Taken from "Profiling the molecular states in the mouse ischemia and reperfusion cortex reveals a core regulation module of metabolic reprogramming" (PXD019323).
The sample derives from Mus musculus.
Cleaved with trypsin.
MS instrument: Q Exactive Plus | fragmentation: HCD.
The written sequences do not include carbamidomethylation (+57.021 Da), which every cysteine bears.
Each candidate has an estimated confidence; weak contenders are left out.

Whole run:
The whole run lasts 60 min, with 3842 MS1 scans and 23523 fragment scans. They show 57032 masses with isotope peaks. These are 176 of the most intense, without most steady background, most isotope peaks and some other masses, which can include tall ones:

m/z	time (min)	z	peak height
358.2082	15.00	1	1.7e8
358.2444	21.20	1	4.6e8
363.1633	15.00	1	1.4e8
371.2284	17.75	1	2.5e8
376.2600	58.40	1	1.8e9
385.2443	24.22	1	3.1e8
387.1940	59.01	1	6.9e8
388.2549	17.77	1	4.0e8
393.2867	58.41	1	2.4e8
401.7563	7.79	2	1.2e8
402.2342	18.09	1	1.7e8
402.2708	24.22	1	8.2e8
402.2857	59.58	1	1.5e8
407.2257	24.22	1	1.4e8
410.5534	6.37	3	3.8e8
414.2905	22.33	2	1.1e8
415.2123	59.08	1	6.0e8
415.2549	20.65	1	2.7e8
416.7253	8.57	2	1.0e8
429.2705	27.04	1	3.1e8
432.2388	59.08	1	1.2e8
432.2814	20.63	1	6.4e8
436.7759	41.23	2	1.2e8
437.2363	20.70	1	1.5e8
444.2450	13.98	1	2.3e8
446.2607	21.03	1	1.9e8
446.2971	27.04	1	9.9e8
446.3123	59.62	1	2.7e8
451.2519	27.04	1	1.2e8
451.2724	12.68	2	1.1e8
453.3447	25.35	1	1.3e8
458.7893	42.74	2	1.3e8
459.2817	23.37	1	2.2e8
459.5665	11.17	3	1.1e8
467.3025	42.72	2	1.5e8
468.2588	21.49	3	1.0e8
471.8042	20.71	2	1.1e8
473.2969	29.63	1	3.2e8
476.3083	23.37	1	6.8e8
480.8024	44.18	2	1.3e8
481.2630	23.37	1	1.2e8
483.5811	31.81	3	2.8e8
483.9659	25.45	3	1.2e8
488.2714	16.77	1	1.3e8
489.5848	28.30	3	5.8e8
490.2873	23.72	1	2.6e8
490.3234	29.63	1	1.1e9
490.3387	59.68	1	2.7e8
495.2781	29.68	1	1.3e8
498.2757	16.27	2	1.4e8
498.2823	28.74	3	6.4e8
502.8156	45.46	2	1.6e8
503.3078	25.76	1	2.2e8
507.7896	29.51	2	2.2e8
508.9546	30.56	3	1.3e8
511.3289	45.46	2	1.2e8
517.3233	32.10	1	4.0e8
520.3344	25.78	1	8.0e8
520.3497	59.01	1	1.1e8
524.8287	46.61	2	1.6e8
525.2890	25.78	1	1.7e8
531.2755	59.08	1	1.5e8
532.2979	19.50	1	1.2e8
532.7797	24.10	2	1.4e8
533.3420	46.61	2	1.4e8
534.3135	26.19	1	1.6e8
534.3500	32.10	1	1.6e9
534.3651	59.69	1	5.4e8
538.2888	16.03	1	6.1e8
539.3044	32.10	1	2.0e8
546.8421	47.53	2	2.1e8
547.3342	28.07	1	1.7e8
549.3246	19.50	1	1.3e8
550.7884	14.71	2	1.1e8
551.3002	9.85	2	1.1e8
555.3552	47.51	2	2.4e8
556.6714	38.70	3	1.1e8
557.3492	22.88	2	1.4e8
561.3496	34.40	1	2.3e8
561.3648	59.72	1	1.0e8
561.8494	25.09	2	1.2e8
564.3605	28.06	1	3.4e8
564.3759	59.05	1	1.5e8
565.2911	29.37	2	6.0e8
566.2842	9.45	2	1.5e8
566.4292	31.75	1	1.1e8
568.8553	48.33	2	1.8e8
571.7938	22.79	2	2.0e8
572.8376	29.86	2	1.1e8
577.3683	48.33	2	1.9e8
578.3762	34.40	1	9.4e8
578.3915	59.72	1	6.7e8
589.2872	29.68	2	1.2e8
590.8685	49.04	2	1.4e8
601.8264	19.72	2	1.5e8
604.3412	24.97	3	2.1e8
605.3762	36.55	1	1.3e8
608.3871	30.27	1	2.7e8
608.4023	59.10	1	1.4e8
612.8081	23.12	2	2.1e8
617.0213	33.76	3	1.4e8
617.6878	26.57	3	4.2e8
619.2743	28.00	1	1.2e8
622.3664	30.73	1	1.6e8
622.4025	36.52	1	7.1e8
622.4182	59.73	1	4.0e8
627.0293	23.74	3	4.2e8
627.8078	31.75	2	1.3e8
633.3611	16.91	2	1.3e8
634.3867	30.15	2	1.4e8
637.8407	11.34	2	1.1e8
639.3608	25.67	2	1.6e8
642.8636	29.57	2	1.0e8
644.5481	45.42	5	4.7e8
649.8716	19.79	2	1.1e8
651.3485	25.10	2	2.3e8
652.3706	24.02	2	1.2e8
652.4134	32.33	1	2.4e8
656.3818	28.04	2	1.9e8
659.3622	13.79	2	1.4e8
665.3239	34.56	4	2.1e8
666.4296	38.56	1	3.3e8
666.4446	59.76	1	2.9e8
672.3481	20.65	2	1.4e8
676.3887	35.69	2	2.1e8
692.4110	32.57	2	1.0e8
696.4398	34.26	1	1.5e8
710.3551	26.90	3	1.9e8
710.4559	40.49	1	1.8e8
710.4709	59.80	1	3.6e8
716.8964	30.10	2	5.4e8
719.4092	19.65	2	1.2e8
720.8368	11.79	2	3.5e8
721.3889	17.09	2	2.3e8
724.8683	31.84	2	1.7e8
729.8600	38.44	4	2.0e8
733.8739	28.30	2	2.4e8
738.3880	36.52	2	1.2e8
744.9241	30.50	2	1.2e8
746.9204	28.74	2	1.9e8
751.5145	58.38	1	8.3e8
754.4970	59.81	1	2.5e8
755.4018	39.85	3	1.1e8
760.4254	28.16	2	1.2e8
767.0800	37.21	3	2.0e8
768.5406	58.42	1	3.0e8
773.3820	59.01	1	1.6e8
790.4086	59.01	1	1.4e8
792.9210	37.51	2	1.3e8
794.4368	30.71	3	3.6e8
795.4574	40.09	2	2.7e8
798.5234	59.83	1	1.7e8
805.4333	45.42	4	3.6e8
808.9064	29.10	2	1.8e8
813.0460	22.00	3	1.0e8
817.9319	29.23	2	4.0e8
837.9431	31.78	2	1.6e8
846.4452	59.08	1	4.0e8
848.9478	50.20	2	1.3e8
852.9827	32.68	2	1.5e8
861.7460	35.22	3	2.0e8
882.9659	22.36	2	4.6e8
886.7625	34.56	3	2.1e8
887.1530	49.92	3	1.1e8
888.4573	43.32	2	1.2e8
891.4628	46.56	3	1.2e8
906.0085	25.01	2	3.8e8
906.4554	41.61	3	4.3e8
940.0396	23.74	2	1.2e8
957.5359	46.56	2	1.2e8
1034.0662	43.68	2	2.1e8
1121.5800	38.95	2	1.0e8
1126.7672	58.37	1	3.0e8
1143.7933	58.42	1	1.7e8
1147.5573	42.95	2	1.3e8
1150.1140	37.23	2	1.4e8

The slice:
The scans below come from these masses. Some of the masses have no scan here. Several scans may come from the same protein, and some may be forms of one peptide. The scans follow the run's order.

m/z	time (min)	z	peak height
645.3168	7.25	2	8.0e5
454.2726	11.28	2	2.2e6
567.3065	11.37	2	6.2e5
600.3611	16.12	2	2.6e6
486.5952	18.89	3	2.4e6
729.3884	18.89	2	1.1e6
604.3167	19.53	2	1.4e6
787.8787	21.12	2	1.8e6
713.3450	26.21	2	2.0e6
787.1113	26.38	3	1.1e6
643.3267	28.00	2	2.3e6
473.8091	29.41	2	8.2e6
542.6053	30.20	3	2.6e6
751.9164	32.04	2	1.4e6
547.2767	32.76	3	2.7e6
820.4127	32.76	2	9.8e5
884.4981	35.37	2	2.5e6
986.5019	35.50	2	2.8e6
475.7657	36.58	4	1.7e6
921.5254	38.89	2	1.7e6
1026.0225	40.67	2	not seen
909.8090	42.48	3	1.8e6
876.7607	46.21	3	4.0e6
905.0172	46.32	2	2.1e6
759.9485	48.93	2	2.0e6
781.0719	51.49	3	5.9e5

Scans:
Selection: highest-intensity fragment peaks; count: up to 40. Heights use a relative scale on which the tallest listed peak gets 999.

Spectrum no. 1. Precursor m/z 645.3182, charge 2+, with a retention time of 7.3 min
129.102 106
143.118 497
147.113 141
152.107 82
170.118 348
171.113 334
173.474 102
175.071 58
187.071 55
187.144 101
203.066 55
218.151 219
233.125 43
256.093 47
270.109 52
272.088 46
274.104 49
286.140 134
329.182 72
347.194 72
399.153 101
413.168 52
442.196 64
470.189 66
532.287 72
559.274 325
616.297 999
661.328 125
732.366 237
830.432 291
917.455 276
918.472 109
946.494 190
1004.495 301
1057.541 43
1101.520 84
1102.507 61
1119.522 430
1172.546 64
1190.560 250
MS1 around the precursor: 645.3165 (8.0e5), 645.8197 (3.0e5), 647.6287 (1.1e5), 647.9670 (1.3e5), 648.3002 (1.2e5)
Peak identities: 147.113: y1 +K; 218.151: y2 +A; 347.194: y3 +E; 559.274: y5 +PD; 616.297: y6 +G; 830.432: y7 +K(hib); 917.455: y8 +S; 1004.495: y9 +S; 1119.522: y10 +D; 1190.560: y11 +A; 171.113: b2 +VA; 286.140: b3 +D; 129.102: y1-H2O; 329.182: y3-H2O; 1101.520: y10-H2O; 1102.507: y10-NH3; 1172.546: y11-H2O; 442.196: b5-H2O; 143.118: a2; 175.071: internal SS; 187.071: internal AD; 203.066: internal DS; 256.093: internal ADS-H2O; 270.109: internal GPD; 274.104: internal ADS; 399.153: internal GPDE; 413.168: internal PDEA
Candidate: VADSSK(hib)GPDEAK (strong)
Source protein: Heterogeneous nuclear ribonucleoprotein Q (Syncrip, Q7TMK9)

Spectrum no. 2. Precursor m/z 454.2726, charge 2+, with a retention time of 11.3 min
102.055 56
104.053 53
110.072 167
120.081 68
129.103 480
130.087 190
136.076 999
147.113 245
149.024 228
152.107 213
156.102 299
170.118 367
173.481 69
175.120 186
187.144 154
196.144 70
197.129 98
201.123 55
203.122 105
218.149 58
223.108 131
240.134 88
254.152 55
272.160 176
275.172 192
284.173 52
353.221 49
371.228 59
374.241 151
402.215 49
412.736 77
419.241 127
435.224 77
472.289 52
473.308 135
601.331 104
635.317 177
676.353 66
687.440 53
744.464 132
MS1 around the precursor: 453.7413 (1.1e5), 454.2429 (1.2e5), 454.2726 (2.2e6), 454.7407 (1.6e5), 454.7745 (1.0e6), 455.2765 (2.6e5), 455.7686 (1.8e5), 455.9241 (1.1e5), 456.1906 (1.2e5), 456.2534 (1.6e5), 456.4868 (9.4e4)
Peak identities: 147.113: y1 +K; 218.149: y2 +A; 275.172: y3 +G; 374.241: y4 +V; 473.308: y5 +V; 687.440: y6 +K(hib); 744.464: y7 +G; 435.224: b3 +YGK(hib); 129.103: y1-H2O; 130.087: y1-NH3; 201.123: y2-NH3; 371.228: internal GK(hib)V; 136.076: immonium Y
Candidate: YGK(hib)VVGAK (strong)
Source protein: Scaffold attachment factor B1 (Safb, D3YXK2)

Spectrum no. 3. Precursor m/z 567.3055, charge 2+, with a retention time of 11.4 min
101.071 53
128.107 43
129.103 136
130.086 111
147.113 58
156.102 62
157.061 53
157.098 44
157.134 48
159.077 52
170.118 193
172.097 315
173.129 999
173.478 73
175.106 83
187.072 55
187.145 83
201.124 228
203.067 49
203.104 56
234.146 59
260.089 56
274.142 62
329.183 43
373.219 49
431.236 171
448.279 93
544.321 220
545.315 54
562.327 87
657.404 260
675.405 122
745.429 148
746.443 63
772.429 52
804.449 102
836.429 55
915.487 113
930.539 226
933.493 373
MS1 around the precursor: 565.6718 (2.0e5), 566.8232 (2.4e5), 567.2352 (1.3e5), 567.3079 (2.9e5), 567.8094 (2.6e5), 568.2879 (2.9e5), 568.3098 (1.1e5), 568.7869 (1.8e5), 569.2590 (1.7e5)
Peak identities: 147.113: y1 +K; 234.146: y2 +S; 448.279: y3 +K(hib); 562.327: y4 +N; 675.405: y5 +L; 804.449: y6 +E; 933.493: y7 +E; 201.124: b2 +TV; 129.103: y1-H2O; 130.086: y1-NH3; 657.404: y5-H2O; 915.487: y7-H2O; 173.129: a2; 329.183: internal NK(hib)
Candidate: TVEELNK(hib)SK (strong)
Source protein: CAP-Gly domain-containing linker protein 1 (Clip1, Q922J3)

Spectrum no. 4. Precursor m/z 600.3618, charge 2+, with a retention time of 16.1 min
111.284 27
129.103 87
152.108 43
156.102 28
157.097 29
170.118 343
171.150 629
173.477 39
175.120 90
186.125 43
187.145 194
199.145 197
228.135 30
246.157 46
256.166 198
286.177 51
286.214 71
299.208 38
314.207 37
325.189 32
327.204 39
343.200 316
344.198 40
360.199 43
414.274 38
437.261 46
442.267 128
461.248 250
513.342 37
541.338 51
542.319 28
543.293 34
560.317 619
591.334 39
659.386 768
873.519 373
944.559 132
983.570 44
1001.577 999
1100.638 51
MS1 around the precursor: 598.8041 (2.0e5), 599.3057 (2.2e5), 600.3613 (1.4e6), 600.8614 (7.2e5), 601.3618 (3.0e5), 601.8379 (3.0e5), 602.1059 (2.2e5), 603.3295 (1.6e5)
Peak identities: 175.120: y1 +R; 246.157: y2 +A; 360.199: y3 +N; 461.248: y4 +T; 560.317: y5 +V; 659.386: y6 +V; 873.519: y7 +K(hib); 437.261: y7(2+); 944.559: y8 +A; 1001.577: y9 +G; 1100.638: y10 +V; 199.145: b2 +VV; 256.166: b3 +G; 327.204: b4 +A; 541.338: b5 +K(hib); 543.293: y5-NH3; 983.570: y9-H2O; 542.319: y10-NH3(2+); 171.150: a2; 299.208: a4; 513.342: a5; 129.103: internal VG-CO; 157.097: internal VG; 228.135: internal VGA; 286.177: internal AK(hib); 286.214: internal K(hib)V-CO; 314.207: internal K(hib)V; 343.200: internal GAK(hib); 442.267: internal VGAK(hib)
Candidate: VVGAK(hib)VVTNAR (strong)
Source protein: Scaffold attachment factor B1 (Safb, D3YXK2)

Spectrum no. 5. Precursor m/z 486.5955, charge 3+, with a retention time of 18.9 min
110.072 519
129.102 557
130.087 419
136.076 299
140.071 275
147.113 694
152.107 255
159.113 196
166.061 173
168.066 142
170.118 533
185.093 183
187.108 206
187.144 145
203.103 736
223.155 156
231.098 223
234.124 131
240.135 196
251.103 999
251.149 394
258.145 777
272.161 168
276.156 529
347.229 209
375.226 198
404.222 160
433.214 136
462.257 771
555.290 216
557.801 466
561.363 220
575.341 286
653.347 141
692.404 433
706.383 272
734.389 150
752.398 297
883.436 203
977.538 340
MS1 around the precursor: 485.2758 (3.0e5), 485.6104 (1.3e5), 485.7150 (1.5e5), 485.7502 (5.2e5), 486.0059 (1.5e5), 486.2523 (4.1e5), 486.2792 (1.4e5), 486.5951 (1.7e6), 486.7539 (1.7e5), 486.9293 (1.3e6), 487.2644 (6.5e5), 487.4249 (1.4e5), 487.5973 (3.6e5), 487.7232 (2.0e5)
Peak identities: 147.113: y1 +K; 276.156: y2 +E; 375.226: y3 +V; 462.257: y4 +S; 575.341: y5 +I; 706.383: y6 +M; 977.538: y8 +GK(hib); 557.801: y9(2+) +H; 231.098: b2 +TE; 752.398: b6; 883.436: b7 +M; 129.102: y1-H2O; 130.087: y1-NH3; 258.145: y2-H2O; 734.389: b6-H2O; 433.214: b7-H2O(2+); 203.103: a2; 159.113: internal SV-CO; 187.108: internal SV; 223.155: internal LH-CO; 251.149: internal LH; 272.161: internal GK(hib); 110.072: immonium H
Candidate: TELHGK(hib)MISVEK (strong)
Source protein: Scaffold attachment factor B1 (Safb, D3YXK2)

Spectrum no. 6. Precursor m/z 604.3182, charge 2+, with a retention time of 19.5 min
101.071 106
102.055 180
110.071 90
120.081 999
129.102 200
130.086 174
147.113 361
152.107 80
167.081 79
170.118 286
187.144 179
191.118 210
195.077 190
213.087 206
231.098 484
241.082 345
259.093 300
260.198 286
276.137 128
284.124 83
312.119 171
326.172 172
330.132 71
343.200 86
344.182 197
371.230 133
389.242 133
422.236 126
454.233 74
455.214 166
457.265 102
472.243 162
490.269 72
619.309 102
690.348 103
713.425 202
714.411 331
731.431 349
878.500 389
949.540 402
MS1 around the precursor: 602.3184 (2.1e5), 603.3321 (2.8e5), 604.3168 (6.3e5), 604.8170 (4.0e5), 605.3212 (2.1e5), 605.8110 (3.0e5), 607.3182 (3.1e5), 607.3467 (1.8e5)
Peak identities: 147.113: y1 +K; 260.198: y2 +I; 389.242: y3 +E; 731.431: y5 +QK(hib); 878.500: y6 +F; 949.540: y7 +A; 259.093: b2 +EE; 330.132: b3 +A; 129.102: y1-H2O; 130.086: y1-NH3; 371.230: y3-H2O; 713.425: y5-H2O; 714.411: y5-NH3; 241.082: b2-H2O; 312.119: b3-H2O; 102.055: a1; 231.098: a2; 276.137: internal FQ; 326.172: internal K(hib)E-H2O; 343.200: internal QK(hib); 344.182: internal K(hib)E; 454.233: internal QK(hib)E-H2O; 457.265: internal K(hib)EI; 472.243: internal QK(hib)E; 490.269: internal FQK(hib); 619.309: internal FQK(hib)E; 101.071: immonium Q; 120.081: immonium F
Candidate: EEAFQK(hib)EIK (strong)
Source protein: CAP-Gly domain-containing linker protein 1 (Clip1, Q922J3)

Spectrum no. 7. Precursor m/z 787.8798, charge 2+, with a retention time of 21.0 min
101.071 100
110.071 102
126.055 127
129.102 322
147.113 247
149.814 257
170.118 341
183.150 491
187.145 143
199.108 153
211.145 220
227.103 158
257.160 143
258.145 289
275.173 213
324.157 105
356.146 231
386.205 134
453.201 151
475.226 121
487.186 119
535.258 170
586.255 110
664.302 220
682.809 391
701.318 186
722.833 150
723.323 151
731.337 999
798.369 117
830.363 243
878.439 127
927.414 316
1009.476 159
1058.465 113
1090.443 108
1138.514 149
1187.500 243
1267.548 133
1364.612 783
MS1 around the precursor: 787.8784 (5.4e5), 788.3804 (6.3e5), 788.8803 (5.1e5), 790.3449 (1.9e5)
Peak identities: 147.113: y1 +K; 275.173: y2 +Q; 535.258: y4 +ME; 664.302: y5 +E; 878.439: y6 +K(hib); 1009.476: y7 +M; 1138.514: y8 +E; 1267.548: y9 +E; 1364.612: y10 +P; 682.809: y10(2+); 731.337: y11(2+) +P; 211.145: b2 +IP; 129.102: y1-H2O; 257.160: y2-H2O; 258.145: y2-NH3; 386.205: y3-H2O; 722.833: y11-NH3(2+); 183.150: a2; 199.108: internal PE-CO; 227.103: internal PE; 324.157: internal PPE; 356.146: internal PEE; 453.201: internal PPEE; 475.226: internal EMK(hib); 487.186: internal PEEM; 701.318: internal PEEMK(hib); 798.369: internal PPEEMK(hib); 830.363: internal PEEMK(hib)E; 101.071: immonium Q
Candidate: IPPEEMK(hib)EMEQK (strong)
Source protein: Cytoplasmic dynein 1 light intermediate chain 1 (Dync1li1, Q8R1Q8)

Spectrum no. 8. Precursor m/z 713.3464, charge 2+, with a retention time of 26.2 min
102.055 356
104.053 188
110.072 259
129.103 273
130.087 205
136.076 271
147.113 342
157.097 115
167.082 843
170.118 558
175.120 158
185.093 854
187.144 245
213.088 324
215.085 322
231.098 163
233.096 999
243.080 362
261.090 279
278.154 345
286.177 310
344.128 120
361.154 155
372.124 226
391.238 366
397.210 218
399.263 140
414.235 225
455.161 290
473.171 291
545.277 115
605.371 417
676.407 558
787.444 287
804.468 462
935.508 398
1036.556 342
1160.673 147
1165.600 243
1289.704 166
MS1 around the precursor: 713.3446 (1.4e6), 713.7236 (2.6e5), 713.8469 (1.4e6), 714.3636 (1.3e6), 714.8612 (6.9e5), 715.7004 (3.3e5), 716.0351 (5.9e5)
Peak identities: 147.113: y1 +K; 278.154: y2 +M; 391.238: y3 +L; 605.371: y4 +K(hib); 676.407: y5 +A; 804.468: y6 +Q; 935.508: y7 +M; 1036.556: y8 +T; 1165.600: y9 +E; 261.090: b2 +EM; 129.103: y1-H2O; 130.087: y1-NH3; 787.444: y6-NH3; 243.080: b2-H2O; 372.124: b3-H2O; 473.171: b4-H2O; 102.055: a1; 233.096: a2; 213.088: internal ET-H2O; 231.098: internal ET; 286.177: internal AK(hib); 361.154: internal TMQ; 399.263: internal AK(hib)L; 414.235: internal QAK(hib); 545.277: internal MQAK(hib); 104.053: immonium M
Candidate: EMETMQAK(hib)LMK (strong)
Source protein: CAP-Gly domain-containing linker protein 1 (Clip1, Q922J3)

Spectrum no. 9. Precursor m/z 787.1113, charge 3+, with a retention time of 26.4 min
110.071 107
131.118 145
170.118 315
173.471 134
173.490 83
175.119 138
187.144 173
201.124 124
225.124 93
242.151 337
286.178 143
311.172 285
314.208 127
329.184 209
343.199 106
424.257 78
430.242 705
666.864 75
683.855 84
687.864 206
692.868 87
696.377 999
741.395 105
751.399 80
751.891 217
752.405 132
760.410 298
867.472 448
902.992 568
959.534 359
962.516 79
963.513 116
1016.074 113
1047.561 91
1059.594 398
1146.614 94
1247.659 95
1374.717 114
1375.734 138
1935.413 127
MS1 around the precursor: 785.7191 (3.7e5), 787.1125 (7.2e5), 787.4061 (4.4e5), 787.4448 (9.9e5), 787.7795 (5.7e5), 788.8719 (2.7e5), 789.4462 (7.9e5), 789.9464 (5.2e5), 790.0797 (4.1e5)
Peak identities: 175.119: y1 +R; 430.242: y4 +ASP; 741.395: y7 +PVD; 696.377: y14(2+); 760.410: y15(2+) +Q; 867.472: y16(2+) +K(hib); 902.992: y17(2+) +A; 959.534: y18(2+) +L; 1016.074: y19(2+) +L; 1059.594: y20(2+) +S; 242.151: b2 +LQ; 329.184: b3 +S; 1374.717: y14-NH3; 687.864: y14-NH3(2+); 751.399: y15-H2O(2+); 751.891: y15-NH3(2+); 225.124: b2-NH3; 311.172: b3-H2O; 424.257: b4-H2O; 201.124: internal SL; 286.178: internal AK(hib); 314.208: internal SLL; 343.199: internal K(hib)Q
Candidate: LQSLLAK(hib)QPPTAAGRPVDASPR (weak)
Source protein: Cytoplasmic dynein 1 light intermediate chain 1 (Dync1li1, Q8R1Q8), if the peptide is right

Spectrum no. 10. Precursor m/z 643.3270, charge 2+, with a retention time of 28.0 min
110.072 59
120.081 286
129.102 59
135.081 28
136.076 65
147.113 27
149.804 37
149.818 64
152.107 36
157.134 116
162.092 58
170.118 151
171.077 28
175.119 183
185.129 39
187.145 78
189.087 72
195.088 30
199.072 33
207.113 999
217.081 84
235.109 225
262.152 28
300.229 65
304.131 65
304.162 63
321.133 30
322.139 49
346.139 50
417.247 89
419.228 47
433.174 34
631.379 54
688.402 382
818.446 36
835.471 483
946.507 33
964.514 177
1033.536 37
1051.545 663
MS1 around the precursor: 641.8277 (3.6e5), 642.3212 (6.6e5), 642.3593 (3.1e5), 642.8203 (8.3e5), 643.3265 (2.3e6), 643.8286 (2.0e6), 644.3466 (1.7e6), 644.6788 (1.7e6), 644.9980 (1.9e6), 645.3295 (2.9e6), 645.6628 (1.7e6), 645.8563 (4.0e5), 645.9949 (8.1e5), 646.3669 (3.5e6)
Peak identities: 175.119: y1 +R; 304.162: y2 +E; 417.247: y3 +L; 631.379: y4 +K(hib); 688.402: y5 +G; 835.471: y6 +F; 964.514: y7 +E; 1051.545: y8 +S; 235.109: b2 +SF; 322.139: b3 +S; 818.446: y6-NH3; 946.507: y7-H2O; 1033.536: y8-H2O; 304.131: b3-H2O; 433.174: b4-H2O; 207.113: a2; 189.087: internal SE-CO; 199.072: internal SE-H2O; 217.081: internal SE; 419.228: internal FGK(hib); 120.081: immonium F
Candidate: SFSEFGK(hib)LER (strong)
Source protein: Heterogeneous nuclear ribonucleoprotein Q (Syncrip, Q7TMK9) (or a close relative)

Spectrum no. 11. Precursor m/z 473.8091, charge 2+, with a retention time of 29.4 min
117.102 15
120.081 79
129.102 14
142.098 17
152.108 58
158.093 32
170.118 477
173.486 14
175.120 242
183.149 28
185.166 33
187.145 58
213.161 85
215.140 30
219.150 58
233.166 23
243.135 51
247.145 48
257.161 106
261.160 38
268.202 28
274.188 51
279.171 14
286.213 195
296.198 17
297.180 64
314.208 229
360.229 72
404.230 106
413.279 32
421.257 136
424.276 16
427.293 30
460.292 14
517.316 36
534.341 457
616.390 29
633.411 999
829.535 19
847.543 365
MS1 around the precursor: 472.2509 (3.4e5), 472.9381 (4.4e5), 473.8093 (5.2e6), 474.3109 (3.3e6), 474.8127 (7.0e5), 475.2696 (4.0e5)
Peak identities: 175.120: y1 +R; 274.188: y2 +V; 421.257: y3 +F; 534.341: y4 +L; 633.411: y5 +V; 847.543: y6 +K(hib); 424.276: y6(2+); 314.208: b2 +VK(hib); 413.279: b3 +V; 158.093: y1-NH3; 257.161: y2-NH3; 404.230: y3-NH3; 517.316: y4-NH3; 616.390: y5-NH3; 296.198: b2-H2O; 297.180: b2-NH3; 286.213: a2; 185.166: internal VL-CO; 213.161: internal VL; 219.150: internal FV-CO; 233.166: internal LF-CO; 247.145: internal FV; 261.160: internal LF; 360.229: internal VLF; 427.293: internal K(hib)VL; 120.081: immonium F
Candidate: VK(hib)VLFVR (strong)
Source protein: Heterogeneous nuclear ribonucleoprotein Q (Syncrip, Q7TMK9)

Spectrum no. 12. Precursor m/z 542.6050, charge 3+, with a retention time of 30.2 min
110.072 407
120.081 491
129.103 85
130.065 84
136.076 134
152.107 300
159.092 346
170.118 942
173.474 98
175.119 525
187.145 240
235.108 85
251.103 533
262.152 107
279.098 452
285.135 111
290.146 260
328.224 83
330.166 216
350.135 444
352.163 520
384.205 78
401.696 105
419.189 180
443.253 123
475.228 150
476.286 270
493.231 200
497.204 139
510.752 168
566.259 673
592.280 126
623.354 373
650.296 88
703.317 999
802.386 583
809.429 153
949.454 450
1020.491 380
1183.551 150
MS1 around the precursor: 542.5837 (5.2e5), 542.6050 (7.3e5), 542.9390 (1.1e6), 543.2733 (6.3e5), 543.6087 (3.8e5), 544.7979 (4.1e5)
Peak identities: 175.119: y1 +R; 290.146: y2 +D; 419.189: y3 +E; 566.259: y4 +F; 703.317: y5 +H; 352.163: y5(2+); 802.386: y6 +V; 401.696: y6(2+); 949.454: y7 +F; 475.228: y7(2+); 1020.491: y8 +A; 510.752: y8(2+); 1183.551: y9 +Y; 592.280: y9(2+); 328.224: b2 +LK(hib); 443.253: b3 +D; 235.108: internal YA; 251.103: internal DY-CO; 279.098: internal DY; 285.135: internal HF; 330.166: internal K(hib)D; 350.135: internal DYA; 384.205: internal FVH; 493.231: internal K(hib)DY; 497.204: internal DYAF; 110.072: immonium H; 120.081: immonium F; 136.076: immonium Y
Candidate: LK(hib)DYAFVHFEDR (strong)
Source protein: a variant or close relative of Heterogeneous nuclear ribonucleoprotein Q (Syncrip, Q7TMK9)

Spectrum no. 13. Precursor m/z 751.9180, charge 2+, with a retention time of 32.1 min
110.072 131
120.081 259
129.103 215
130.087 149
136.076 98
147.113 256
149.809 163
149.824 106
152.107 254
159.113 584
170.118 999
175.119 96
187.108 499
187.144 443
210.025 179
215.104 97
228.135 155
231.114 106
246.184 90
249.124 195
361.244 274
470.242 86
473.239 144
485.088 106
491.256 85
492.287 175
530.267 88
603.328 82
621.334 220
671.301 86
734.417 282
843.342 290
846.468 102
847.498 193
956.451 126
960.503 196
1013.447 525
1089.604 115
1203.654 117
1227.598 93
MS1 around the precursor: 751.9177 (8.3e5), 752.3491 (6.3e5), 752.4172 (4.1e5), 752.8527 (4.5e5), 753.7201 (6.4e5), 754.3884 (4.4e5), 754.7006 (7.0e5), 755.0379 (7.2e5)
Peak identities: 147.113: y1 +K; 361.244: y2 +K(hib); 492.287: y3 +M; 621.334: y4 +E; 734.417: y5 +L; 847.498: y6 +L; 1089.604: y8 +NQ; 1203.654: y9 +N; 187.108: b2 +SV; 129.103: y1-H2O; 130.087: y1-NH3; 603.328: y4-H2O; 159.113: a2; 470.242: internal LNNQ
Candidate: SVLNNQLLEMK(hib)K (strong)
Source protein: CAP-Gly domain-containing linker protein 1 (Clip1, Q922J3)

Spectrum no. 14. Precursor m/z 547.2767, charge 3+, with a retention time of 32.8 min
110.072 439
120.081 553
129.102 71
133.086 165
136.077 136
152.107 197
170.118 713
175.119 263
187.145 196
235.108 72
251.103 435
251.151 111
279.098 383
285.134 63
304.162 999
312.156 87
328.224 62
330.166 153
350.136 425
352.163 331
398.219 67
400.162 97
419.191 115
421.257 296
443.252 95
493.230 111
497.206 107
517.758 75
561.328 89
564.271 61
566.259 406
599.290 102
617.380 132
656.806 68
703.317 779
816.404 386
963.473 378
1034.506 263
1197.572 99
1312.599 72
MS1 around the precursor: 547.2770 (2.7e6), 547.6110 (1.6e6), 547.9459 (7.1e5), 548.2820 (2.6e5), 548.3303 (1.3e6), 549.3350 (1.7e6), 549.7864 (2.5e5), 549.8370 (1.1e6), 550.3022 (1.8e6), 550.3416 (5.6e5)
Peak identities: 175.119: y1 +R; 304.162: y2 +E; 419.191: y3 +D; 566.259: y4 +F; 703.317: y5 +H; 352.163: y5(2+); 816.404: y6 +I; 963.473: y7 +F; 1034.506: y8 +A; 517.758: y8(2+); 1197.572: y9 +Y; 599.290: y9(2+); 1312.599: y10 +D; 656.806: y10(2+); 328.224: b2 +LK(hib); 443.252: b3 +D; 235.108: internal YA; 251.103: internal DY-CO; 251.151: internal IH; 279.098: internal DY; 285.134: internal HF; 330.166: internal K(hib)D; 350.136: internal DYA; 398.219: internal FIH; 400.162: internal HFD; 493.230: internal K(hib)DY; 497.206: internal DYAF; 564.271: internal K(hib)DYA; 110.072: immonium H; 120.081: immonium F; 136.077: immonium Y
Candidate: LK(hib)DYAFIHFDER (strong)
Source protein: Heterogeneous nuclear ribonucleoprotein Q (Syncrip, Q7TMK9)

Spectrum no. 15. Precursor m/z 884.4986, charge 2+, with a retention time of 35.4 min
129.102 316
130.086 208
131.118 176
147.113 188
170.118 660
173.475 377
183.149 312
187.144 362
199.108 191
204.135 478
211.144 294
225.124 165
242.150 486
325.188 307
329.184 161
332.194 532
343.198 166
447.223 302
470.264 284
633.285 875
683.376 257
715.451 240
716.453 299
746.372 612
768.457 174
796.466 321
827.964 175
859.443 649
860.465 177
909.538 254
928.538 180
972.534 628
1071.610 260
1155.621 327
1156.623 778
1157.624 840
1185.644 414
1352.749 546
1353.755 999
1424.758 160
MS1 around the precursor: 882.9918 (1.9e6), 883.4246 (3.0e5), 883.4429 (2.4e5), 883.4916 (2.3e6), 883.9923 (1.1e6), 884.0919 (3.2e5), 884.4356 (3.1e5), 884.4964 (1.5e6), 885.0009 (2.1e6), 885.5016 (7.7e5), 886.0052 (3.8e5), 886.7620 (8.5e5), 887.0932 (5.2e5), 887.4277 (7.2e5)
Peak identities: 147.113: y1 +K; 204.135: y2 +G; 332.194: y4 +GA; 447.223: y5 +D; 633.285: y7 +GE; 746.372: y8 +L; 859.443: y9 +L; 972.534: y10 +L; 1071.610: y11 +V; 1185.644: y12 +N; 827.964: y16(2+); 211.144: b2 +LP; 796.466: b7; 909.538: b8 +L; 129.102: y1-H2O; 130.086: y1-NH3; 183.149: a2; 768.457: a7; 199.108: internal PT; 329.184: internal K(hib)N; 470.264: internal PTGK(hib); 683.376: internal PTGK(hib)NV
Candidate: LPTGK(hib)NVLLLGEDGAGK (strong)
Source protein: Cytoplasmic dynein 1 light intermediate chain 1 (Dync1li1, Q8R1Q8)

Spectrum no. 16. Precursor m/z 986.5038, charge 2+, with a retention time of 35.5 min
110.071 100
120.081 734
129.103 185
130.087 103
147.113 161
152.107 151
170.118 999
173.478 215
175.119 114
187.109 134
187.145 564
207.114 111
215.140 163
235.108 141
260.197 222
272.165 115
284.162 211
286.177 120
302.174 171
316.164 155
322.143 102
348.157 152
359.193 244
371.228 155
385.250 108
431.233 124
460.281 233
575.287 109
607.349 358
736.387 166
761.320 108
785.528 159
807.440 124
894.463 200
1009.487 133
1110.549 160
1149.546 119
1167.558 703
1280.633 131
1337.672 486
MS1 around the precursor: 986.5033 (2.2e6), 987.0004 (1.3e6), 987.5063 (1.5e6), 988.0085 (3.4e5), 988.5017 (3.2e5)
Peak identities: 147.113: y1 +K; 260.197: y2 +L; 460.281: y4 +AE; 607.349: y5 +F; 736.387: y6 +E; 807.440: y7 +A; 894.463: y8 +S; 1009.487: y9 +D; 1110.549: y10 +T; 1167.558: y11 +G; 1280.633: y12 +I; 1337.672: y13 +G; 187.109: b2 +VS; 129.103: y1-H2O; 130.087: y1-NH3; 371.228: y3-H2O; 1149.546: y11-H2O; 575.287: y11-H2O(2+); 316.164: b3-H2O; 207.114: internal SF-CO; 235.108: internal SF; 284.162: internal SK(hib)-H2O; 302.174: internal SK(hib); 322.143: internal SFS; 348.157: internal AEF; 359.193: internal SK(hib)G; 385.250: internal K(hib)GI; 120.081: immonium F
Candidate: VSFSK(hib)GIGTDSAEFAELK (strong)
Source protein: CAP-Gly domain-containing linker protein 1 (Clip1, Q922J3)

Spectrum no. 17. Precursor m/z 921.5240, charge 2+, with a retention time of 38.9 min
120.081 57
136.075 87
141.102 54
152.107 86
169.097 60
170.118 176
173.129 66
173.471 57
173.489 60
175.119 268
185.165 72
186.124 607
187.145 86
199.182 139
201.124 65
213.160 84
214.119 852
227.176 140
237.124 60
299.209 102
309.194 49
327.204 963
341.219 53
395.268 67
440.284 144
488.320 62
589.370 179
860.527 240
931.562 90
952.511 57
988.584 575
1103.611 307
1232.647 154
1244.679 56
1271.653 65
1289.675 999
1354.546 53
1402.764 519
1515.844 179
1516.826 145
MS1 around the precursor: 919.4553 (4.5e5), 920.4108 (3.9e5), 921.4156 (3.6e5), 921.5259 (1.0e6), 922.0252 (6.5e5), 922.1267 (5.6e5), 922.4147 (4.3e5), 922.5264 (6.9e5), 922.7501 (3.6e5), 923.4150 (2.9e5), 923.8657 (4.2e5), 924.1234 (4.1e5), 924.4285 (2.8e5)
Peak identities: 175.119: y1 +R; 488.320: y4 +SLI; 589.370: y5 +T; 860.527: y7 +GK(hib); 931.562: y8 +A; 988.584: y9 +G; 1103.611: y10 +D; 1232.647: y11 +E; 1289.675: y12 +G; 1402.764: y13 +L; 1515.844: y14 +L; 214.119: b2 +NV; 327.204: b3 +L; 440.284: b4 +L; 1271.653: y12-H2O; 309.194: b3-H2O; 186.124: a2; 299.209: a3; 173.129: internal SL-CO; 185.165: internal VL-CO; 199.182: internal LL-CO; 201.124: internal SL; 213.160: internal VL; 227.176: internal LL
Candidate: NVLLLGEDGAGK(hib)TSLIR (strong)
Source protein: Cytoplasmic dynein 1 light intermediate chain 1 (Dync1li1, Q8R1Q8)

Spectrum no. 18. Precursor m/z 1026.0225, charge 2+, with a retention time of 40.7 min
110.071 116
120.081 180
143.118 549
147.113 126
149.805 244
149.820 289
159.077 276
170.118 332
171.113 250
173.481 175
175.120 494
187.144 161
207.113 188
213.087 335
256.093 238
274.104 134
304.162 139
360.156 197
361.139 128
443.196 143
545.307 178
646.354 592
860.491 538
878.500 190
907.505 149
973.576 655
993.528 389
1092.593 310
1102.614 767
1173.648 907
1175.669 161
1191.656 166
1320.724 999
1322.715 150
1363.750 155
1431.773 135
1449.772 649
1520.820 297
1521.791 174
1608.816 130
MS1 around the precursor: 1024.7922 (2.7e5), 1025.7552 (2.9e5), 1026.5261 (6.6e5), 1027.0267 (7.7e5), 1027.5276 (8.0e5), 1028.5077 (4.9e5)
Peak identities: 175.120: y1 +R; 304.162: y2 +E; 545.307: y4 +QI; 646.354: y5 +T; 860.491: y6 +K(hib); 973.576: y7 +L; 1102.614: y8 +E; 1173.648: y9 +A; 1320.724: y10 +F; 1449.772: y11 +E; 1520.820: y12 +A; 171.113: b2 +GI; 1431.773: y11-H2O; 143.118: a2; 159.077: internal GT; 256.093: internal GTD-H2O; 274.104: internal GTD; 361.139: internal GTDS; 120.081: immonium F
Candidate: GIGTDSAEFAELK(hib)TQIER (strong)
Source protein: CAP-Gly domain-containing linker protein 1 (Clip1, Q922J3)

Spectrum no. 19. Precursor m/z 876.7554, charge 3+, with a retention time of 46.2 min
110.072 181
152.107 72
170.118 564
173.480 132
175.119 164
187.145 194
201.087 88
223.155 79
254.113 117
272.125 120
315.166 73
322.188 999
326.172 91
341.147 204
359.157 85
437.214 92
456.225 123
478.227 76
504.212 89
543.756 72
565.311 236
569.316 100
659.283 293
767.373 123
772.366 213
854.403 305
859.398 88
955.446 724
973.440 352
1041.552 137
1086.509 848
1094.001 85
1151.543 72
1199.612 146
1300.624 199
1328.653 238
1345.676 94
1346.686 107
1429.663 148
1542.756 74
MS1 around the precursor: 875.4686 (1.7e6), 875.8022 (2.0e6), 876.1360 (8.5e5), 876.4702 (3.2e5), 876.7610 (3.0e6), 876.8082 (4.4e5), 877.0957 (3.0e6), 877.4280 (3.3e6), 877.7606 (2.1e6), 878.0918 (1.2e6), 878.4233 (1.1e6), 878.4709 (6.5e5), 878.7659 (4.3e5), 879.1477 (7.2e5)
Peak identities: 175.119: y1 +R; 1086.509: y8; 543.756: y8(2+); 1199.612: y9 +L; 1346.686: y10 +F; 1429.663: b13; 1542.756: b14 +L; 1328.653: y10-H2O; 110.072: immonium H
Candidate: DSDLSHVQNKSAFLCGVMK(lac)TYR (very weak)
Source protein: Heterogeneous nuclear ribonucleoprotein Q (Syncrip, Q7TMK9), if the peptide is right

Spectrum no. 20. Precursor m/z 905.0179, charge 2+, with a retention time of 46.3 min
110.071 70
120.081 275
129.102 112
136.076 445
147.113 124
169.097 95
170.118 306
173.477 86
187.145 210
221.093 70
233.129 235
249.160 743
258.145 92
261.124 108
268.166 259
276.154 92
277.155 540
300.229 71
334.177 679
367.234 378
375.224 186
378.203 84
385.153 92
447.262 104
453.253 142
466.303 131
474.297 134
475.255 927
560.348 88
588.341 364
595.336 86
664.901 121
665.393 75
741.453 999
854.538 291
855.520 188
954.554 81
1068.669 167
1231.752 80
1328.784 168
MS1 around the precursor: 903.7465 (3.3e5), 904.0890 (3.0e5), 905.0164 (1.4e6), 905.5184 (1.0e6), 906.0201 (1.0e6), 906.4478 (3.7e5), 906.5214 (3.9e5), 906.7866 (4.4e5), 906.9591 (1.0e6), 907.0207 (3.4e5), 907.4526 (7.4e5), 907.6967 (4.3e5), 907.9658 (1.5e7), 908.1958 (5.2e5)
Peak identities: 147.113: y1 +K; 276.154: y2 +E; 375.224: y3 +V; 474.297: y4 +V; 741.453: y7 +PAV; 854.538: y8 +I; 1068.669: y9 +K(hib); 1328.784: y11 +PY; 664.901: y11(2+); 277.155: b2 +LY; 334.177: b3 +G; 129.102: y1-H2O; 258.145: y2-H2O; 249.160: a2; 169.097: internal PA; 221.093: internal YG; 233.129: internal PY-CO; 261.124: internal PY; 268.166: internal PAV; 367.234: internal PAVV; 378.203: internal YK(hib); 466.303: internal PAVVV; 475.255: internal PYK(hib); 588.341: internal PYK(hib)I; 120.081: immonium F; 136.076: immonium Y
Candidate: LYGFPYK(hib)IPAVVVEK (strong)
Source protein: Cytoplasmic dynein 1 light intermediate chain 1 (Dync1li1, Q8R1Q8)

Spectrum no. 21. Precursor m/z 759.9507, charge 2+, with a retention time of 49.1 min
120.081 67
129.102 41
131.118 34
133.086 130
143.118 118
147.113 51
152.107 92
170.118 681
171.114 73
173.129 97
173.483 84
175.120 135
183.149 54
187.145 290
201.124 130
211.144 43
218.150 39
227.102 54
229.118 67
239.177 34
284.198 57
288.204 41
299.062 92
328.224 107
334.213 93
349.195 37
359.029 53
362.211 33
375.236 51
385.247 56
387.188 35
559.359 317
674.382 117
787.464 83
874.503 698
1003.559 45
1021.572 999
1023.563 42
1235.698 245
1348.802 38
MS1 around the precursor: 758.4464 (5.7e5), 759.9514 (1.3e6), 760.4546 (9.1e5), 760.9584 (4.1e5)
Peak identities: 175.120: y1 +R; 288.204: y2 +L; 375.236: y3 +S; 559.359: y5 +AL; 674.382: y6 +D; 787.464: y7 +L; 874.503: y8 +S; 1021.572: y9 +F; 1235.698: y10 +K(hib); 171.114: b2 +GL; 284.198: b3 +L; 1003.559: y9-H2O; 143.118: a2; 173.129: internal SL-CO; 201.124: internal SL; 229.118: internal LD; 328.224: internal LK(hib); 334.213: internal K(hib)F-CO; 362.211: internal K(hib)F; 385.247: internal ALSL; 387.188: internal SLDA; 120.081: immonium F
Candidate: GLLK(hib)FSLDALSLR (strong)
Source protein: Cytoplasmic dynein 1 light intermediate chain 1 (Dync1li1, Q8R1Q8)

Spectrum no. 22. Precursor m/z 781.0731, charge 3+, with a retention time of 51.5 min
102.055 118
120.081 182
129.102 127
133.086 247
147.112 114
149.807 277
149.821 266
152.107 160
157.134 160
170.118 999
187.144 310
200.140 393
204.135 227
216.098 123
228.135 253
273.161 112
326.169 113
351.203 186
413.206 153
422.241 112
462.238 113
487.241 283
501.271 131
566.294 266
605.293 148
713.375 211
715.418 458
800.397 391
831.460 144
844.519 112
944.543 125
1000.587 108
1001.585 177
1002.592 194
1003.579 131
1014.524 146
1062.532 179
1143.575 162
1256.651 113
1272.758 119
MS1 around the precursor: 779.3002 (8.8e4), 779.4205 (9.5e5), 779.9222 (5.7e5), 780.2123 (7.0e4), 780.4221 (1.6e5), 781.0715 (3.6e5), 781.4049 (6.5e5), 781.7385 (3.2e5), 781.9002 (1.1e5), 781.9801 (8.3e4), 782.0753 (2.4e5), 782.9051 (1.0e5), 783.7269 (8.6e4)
Peak identities: 147.112: y1 +K; 204.135: y2 +G; 351.203: y3 +F; 566.294: y5 +SQ; 800.397: y7 +SF; 1014.524: y8 +K(hib); 1143.575: y9 +E; 1256.651: y10 +L; 228.135: b2 +NL; 129.102: y1-H2O; 462.238: y4-NH3; 200.140: a2; 102.055: immonium E; 120.081: immonium F
Candidate: NLANTVTEEILEK(hib)SFSQFGK (strong)
Source protein: Heterogeneous nuclear ribonucleoprotein Q (Syncrip, Q7TMK9)

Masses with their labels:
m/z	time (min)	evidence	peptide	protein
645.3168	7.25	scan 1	VADSSK(hib)GPDEAK	Syncrip
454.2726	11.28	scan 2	YGK(hib)VVGAK	Safb
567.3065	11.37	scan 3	TVEELNK(hib)SK	Clip1
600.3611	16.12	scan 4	VVGAK(hib)VVTNAR	Safb
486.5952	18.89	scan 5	TELHGK(hib)MISVEK	Safb
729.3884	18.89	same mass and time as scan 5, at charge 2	TELHGK(hib)MISVEK	Safb
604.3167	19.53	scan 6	EEAFQK(hib)EIK	Clip1
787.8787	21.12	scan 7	IPPEEMK(hib)EMEQK	Dync1li1
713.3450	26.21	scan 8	EMETMQAK(hib)LMK	Clip1
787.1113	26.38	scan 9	LQSLLAK(hib)QPPTAAGRPVDASPR (only a guess)	Dync1li1, if the peptide is right
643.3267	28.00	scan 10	SFSEFGK(hib)LER	Syncrip (or a close relative)
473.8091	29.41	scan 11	VK(hib)VLFVR	Syncrip
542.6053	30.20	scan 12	LK(hib)DYAFVHFEDR	a variant or close relative of Syncrip
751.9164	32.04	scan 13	SVLNNQLLEMK(hib)K	Clip1
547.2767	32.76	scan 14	LK(hib)DYAFIHFDER	Syncrip
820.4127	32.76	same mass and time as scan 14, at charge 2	LK(hib)DYAFIHFDER	Syncrip
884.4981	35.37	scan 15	LPTGK(hib)NVLLLGEDGAGK	Dync1li1
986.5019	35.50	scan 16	VSFSK(hib)GIGTDSAEFAELK	Clip1
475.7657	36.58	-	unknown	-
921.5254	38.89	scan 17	NVLLLGEDGAGK(hib)TSLIR	Dync1li1
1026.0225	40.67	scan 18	GIGTDSAEFAELK(hib)TQIER	Clip1
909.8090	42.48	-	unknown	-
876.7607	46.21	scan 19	DSDLSHVQNKSAFLCGVMK(lac)TYR (only a guess)	Syncrip, if the peptide is right
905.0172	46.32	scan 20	LYGFPYK(hib)IPAVVVEK	Dync1li1
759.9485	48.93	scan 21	GLLK(hib)FSLDALSLR	Dync1li1
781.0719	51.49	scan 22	NLANTVTEEILEK(hib)SFSQFGK	Syncrip

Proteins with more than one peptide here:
- Scans 1, 10, 11, 12, 14 and 22: 6 peptides of Heterogeneous nuclear ribonucleoprotein Q (Syncrip, Q7TMK9) or of its close relatives. Scan 19 may belong here too.
- Scans 2, 4 and 5: 3 peptides of Scaffold attachment factor B1 (Safb, D3YXK2). These scans cover residues 451-464 and 492-503 of its 937 residues.
- Scans 3, 6, 8, 13, 16 and 18: 6 peptides of CAP-Gly domain-containing linker protein 1 (Clip1, Q922J3). These scans cover residues 534-542, 596-618, 644-654, 1086-1094 and 1157-1168 of its 1391 residues.
- Scans 7, 15, 17, 20 and 21: 5 peptides of Cytoplasmic dynein 1 light intermediate chain 1 (Dync1li1, Q8R1Q8). These scans cover residues 64-85, 130-142, 178-189 and 304-318 of its 523 residues. Scan 9 may belong here too.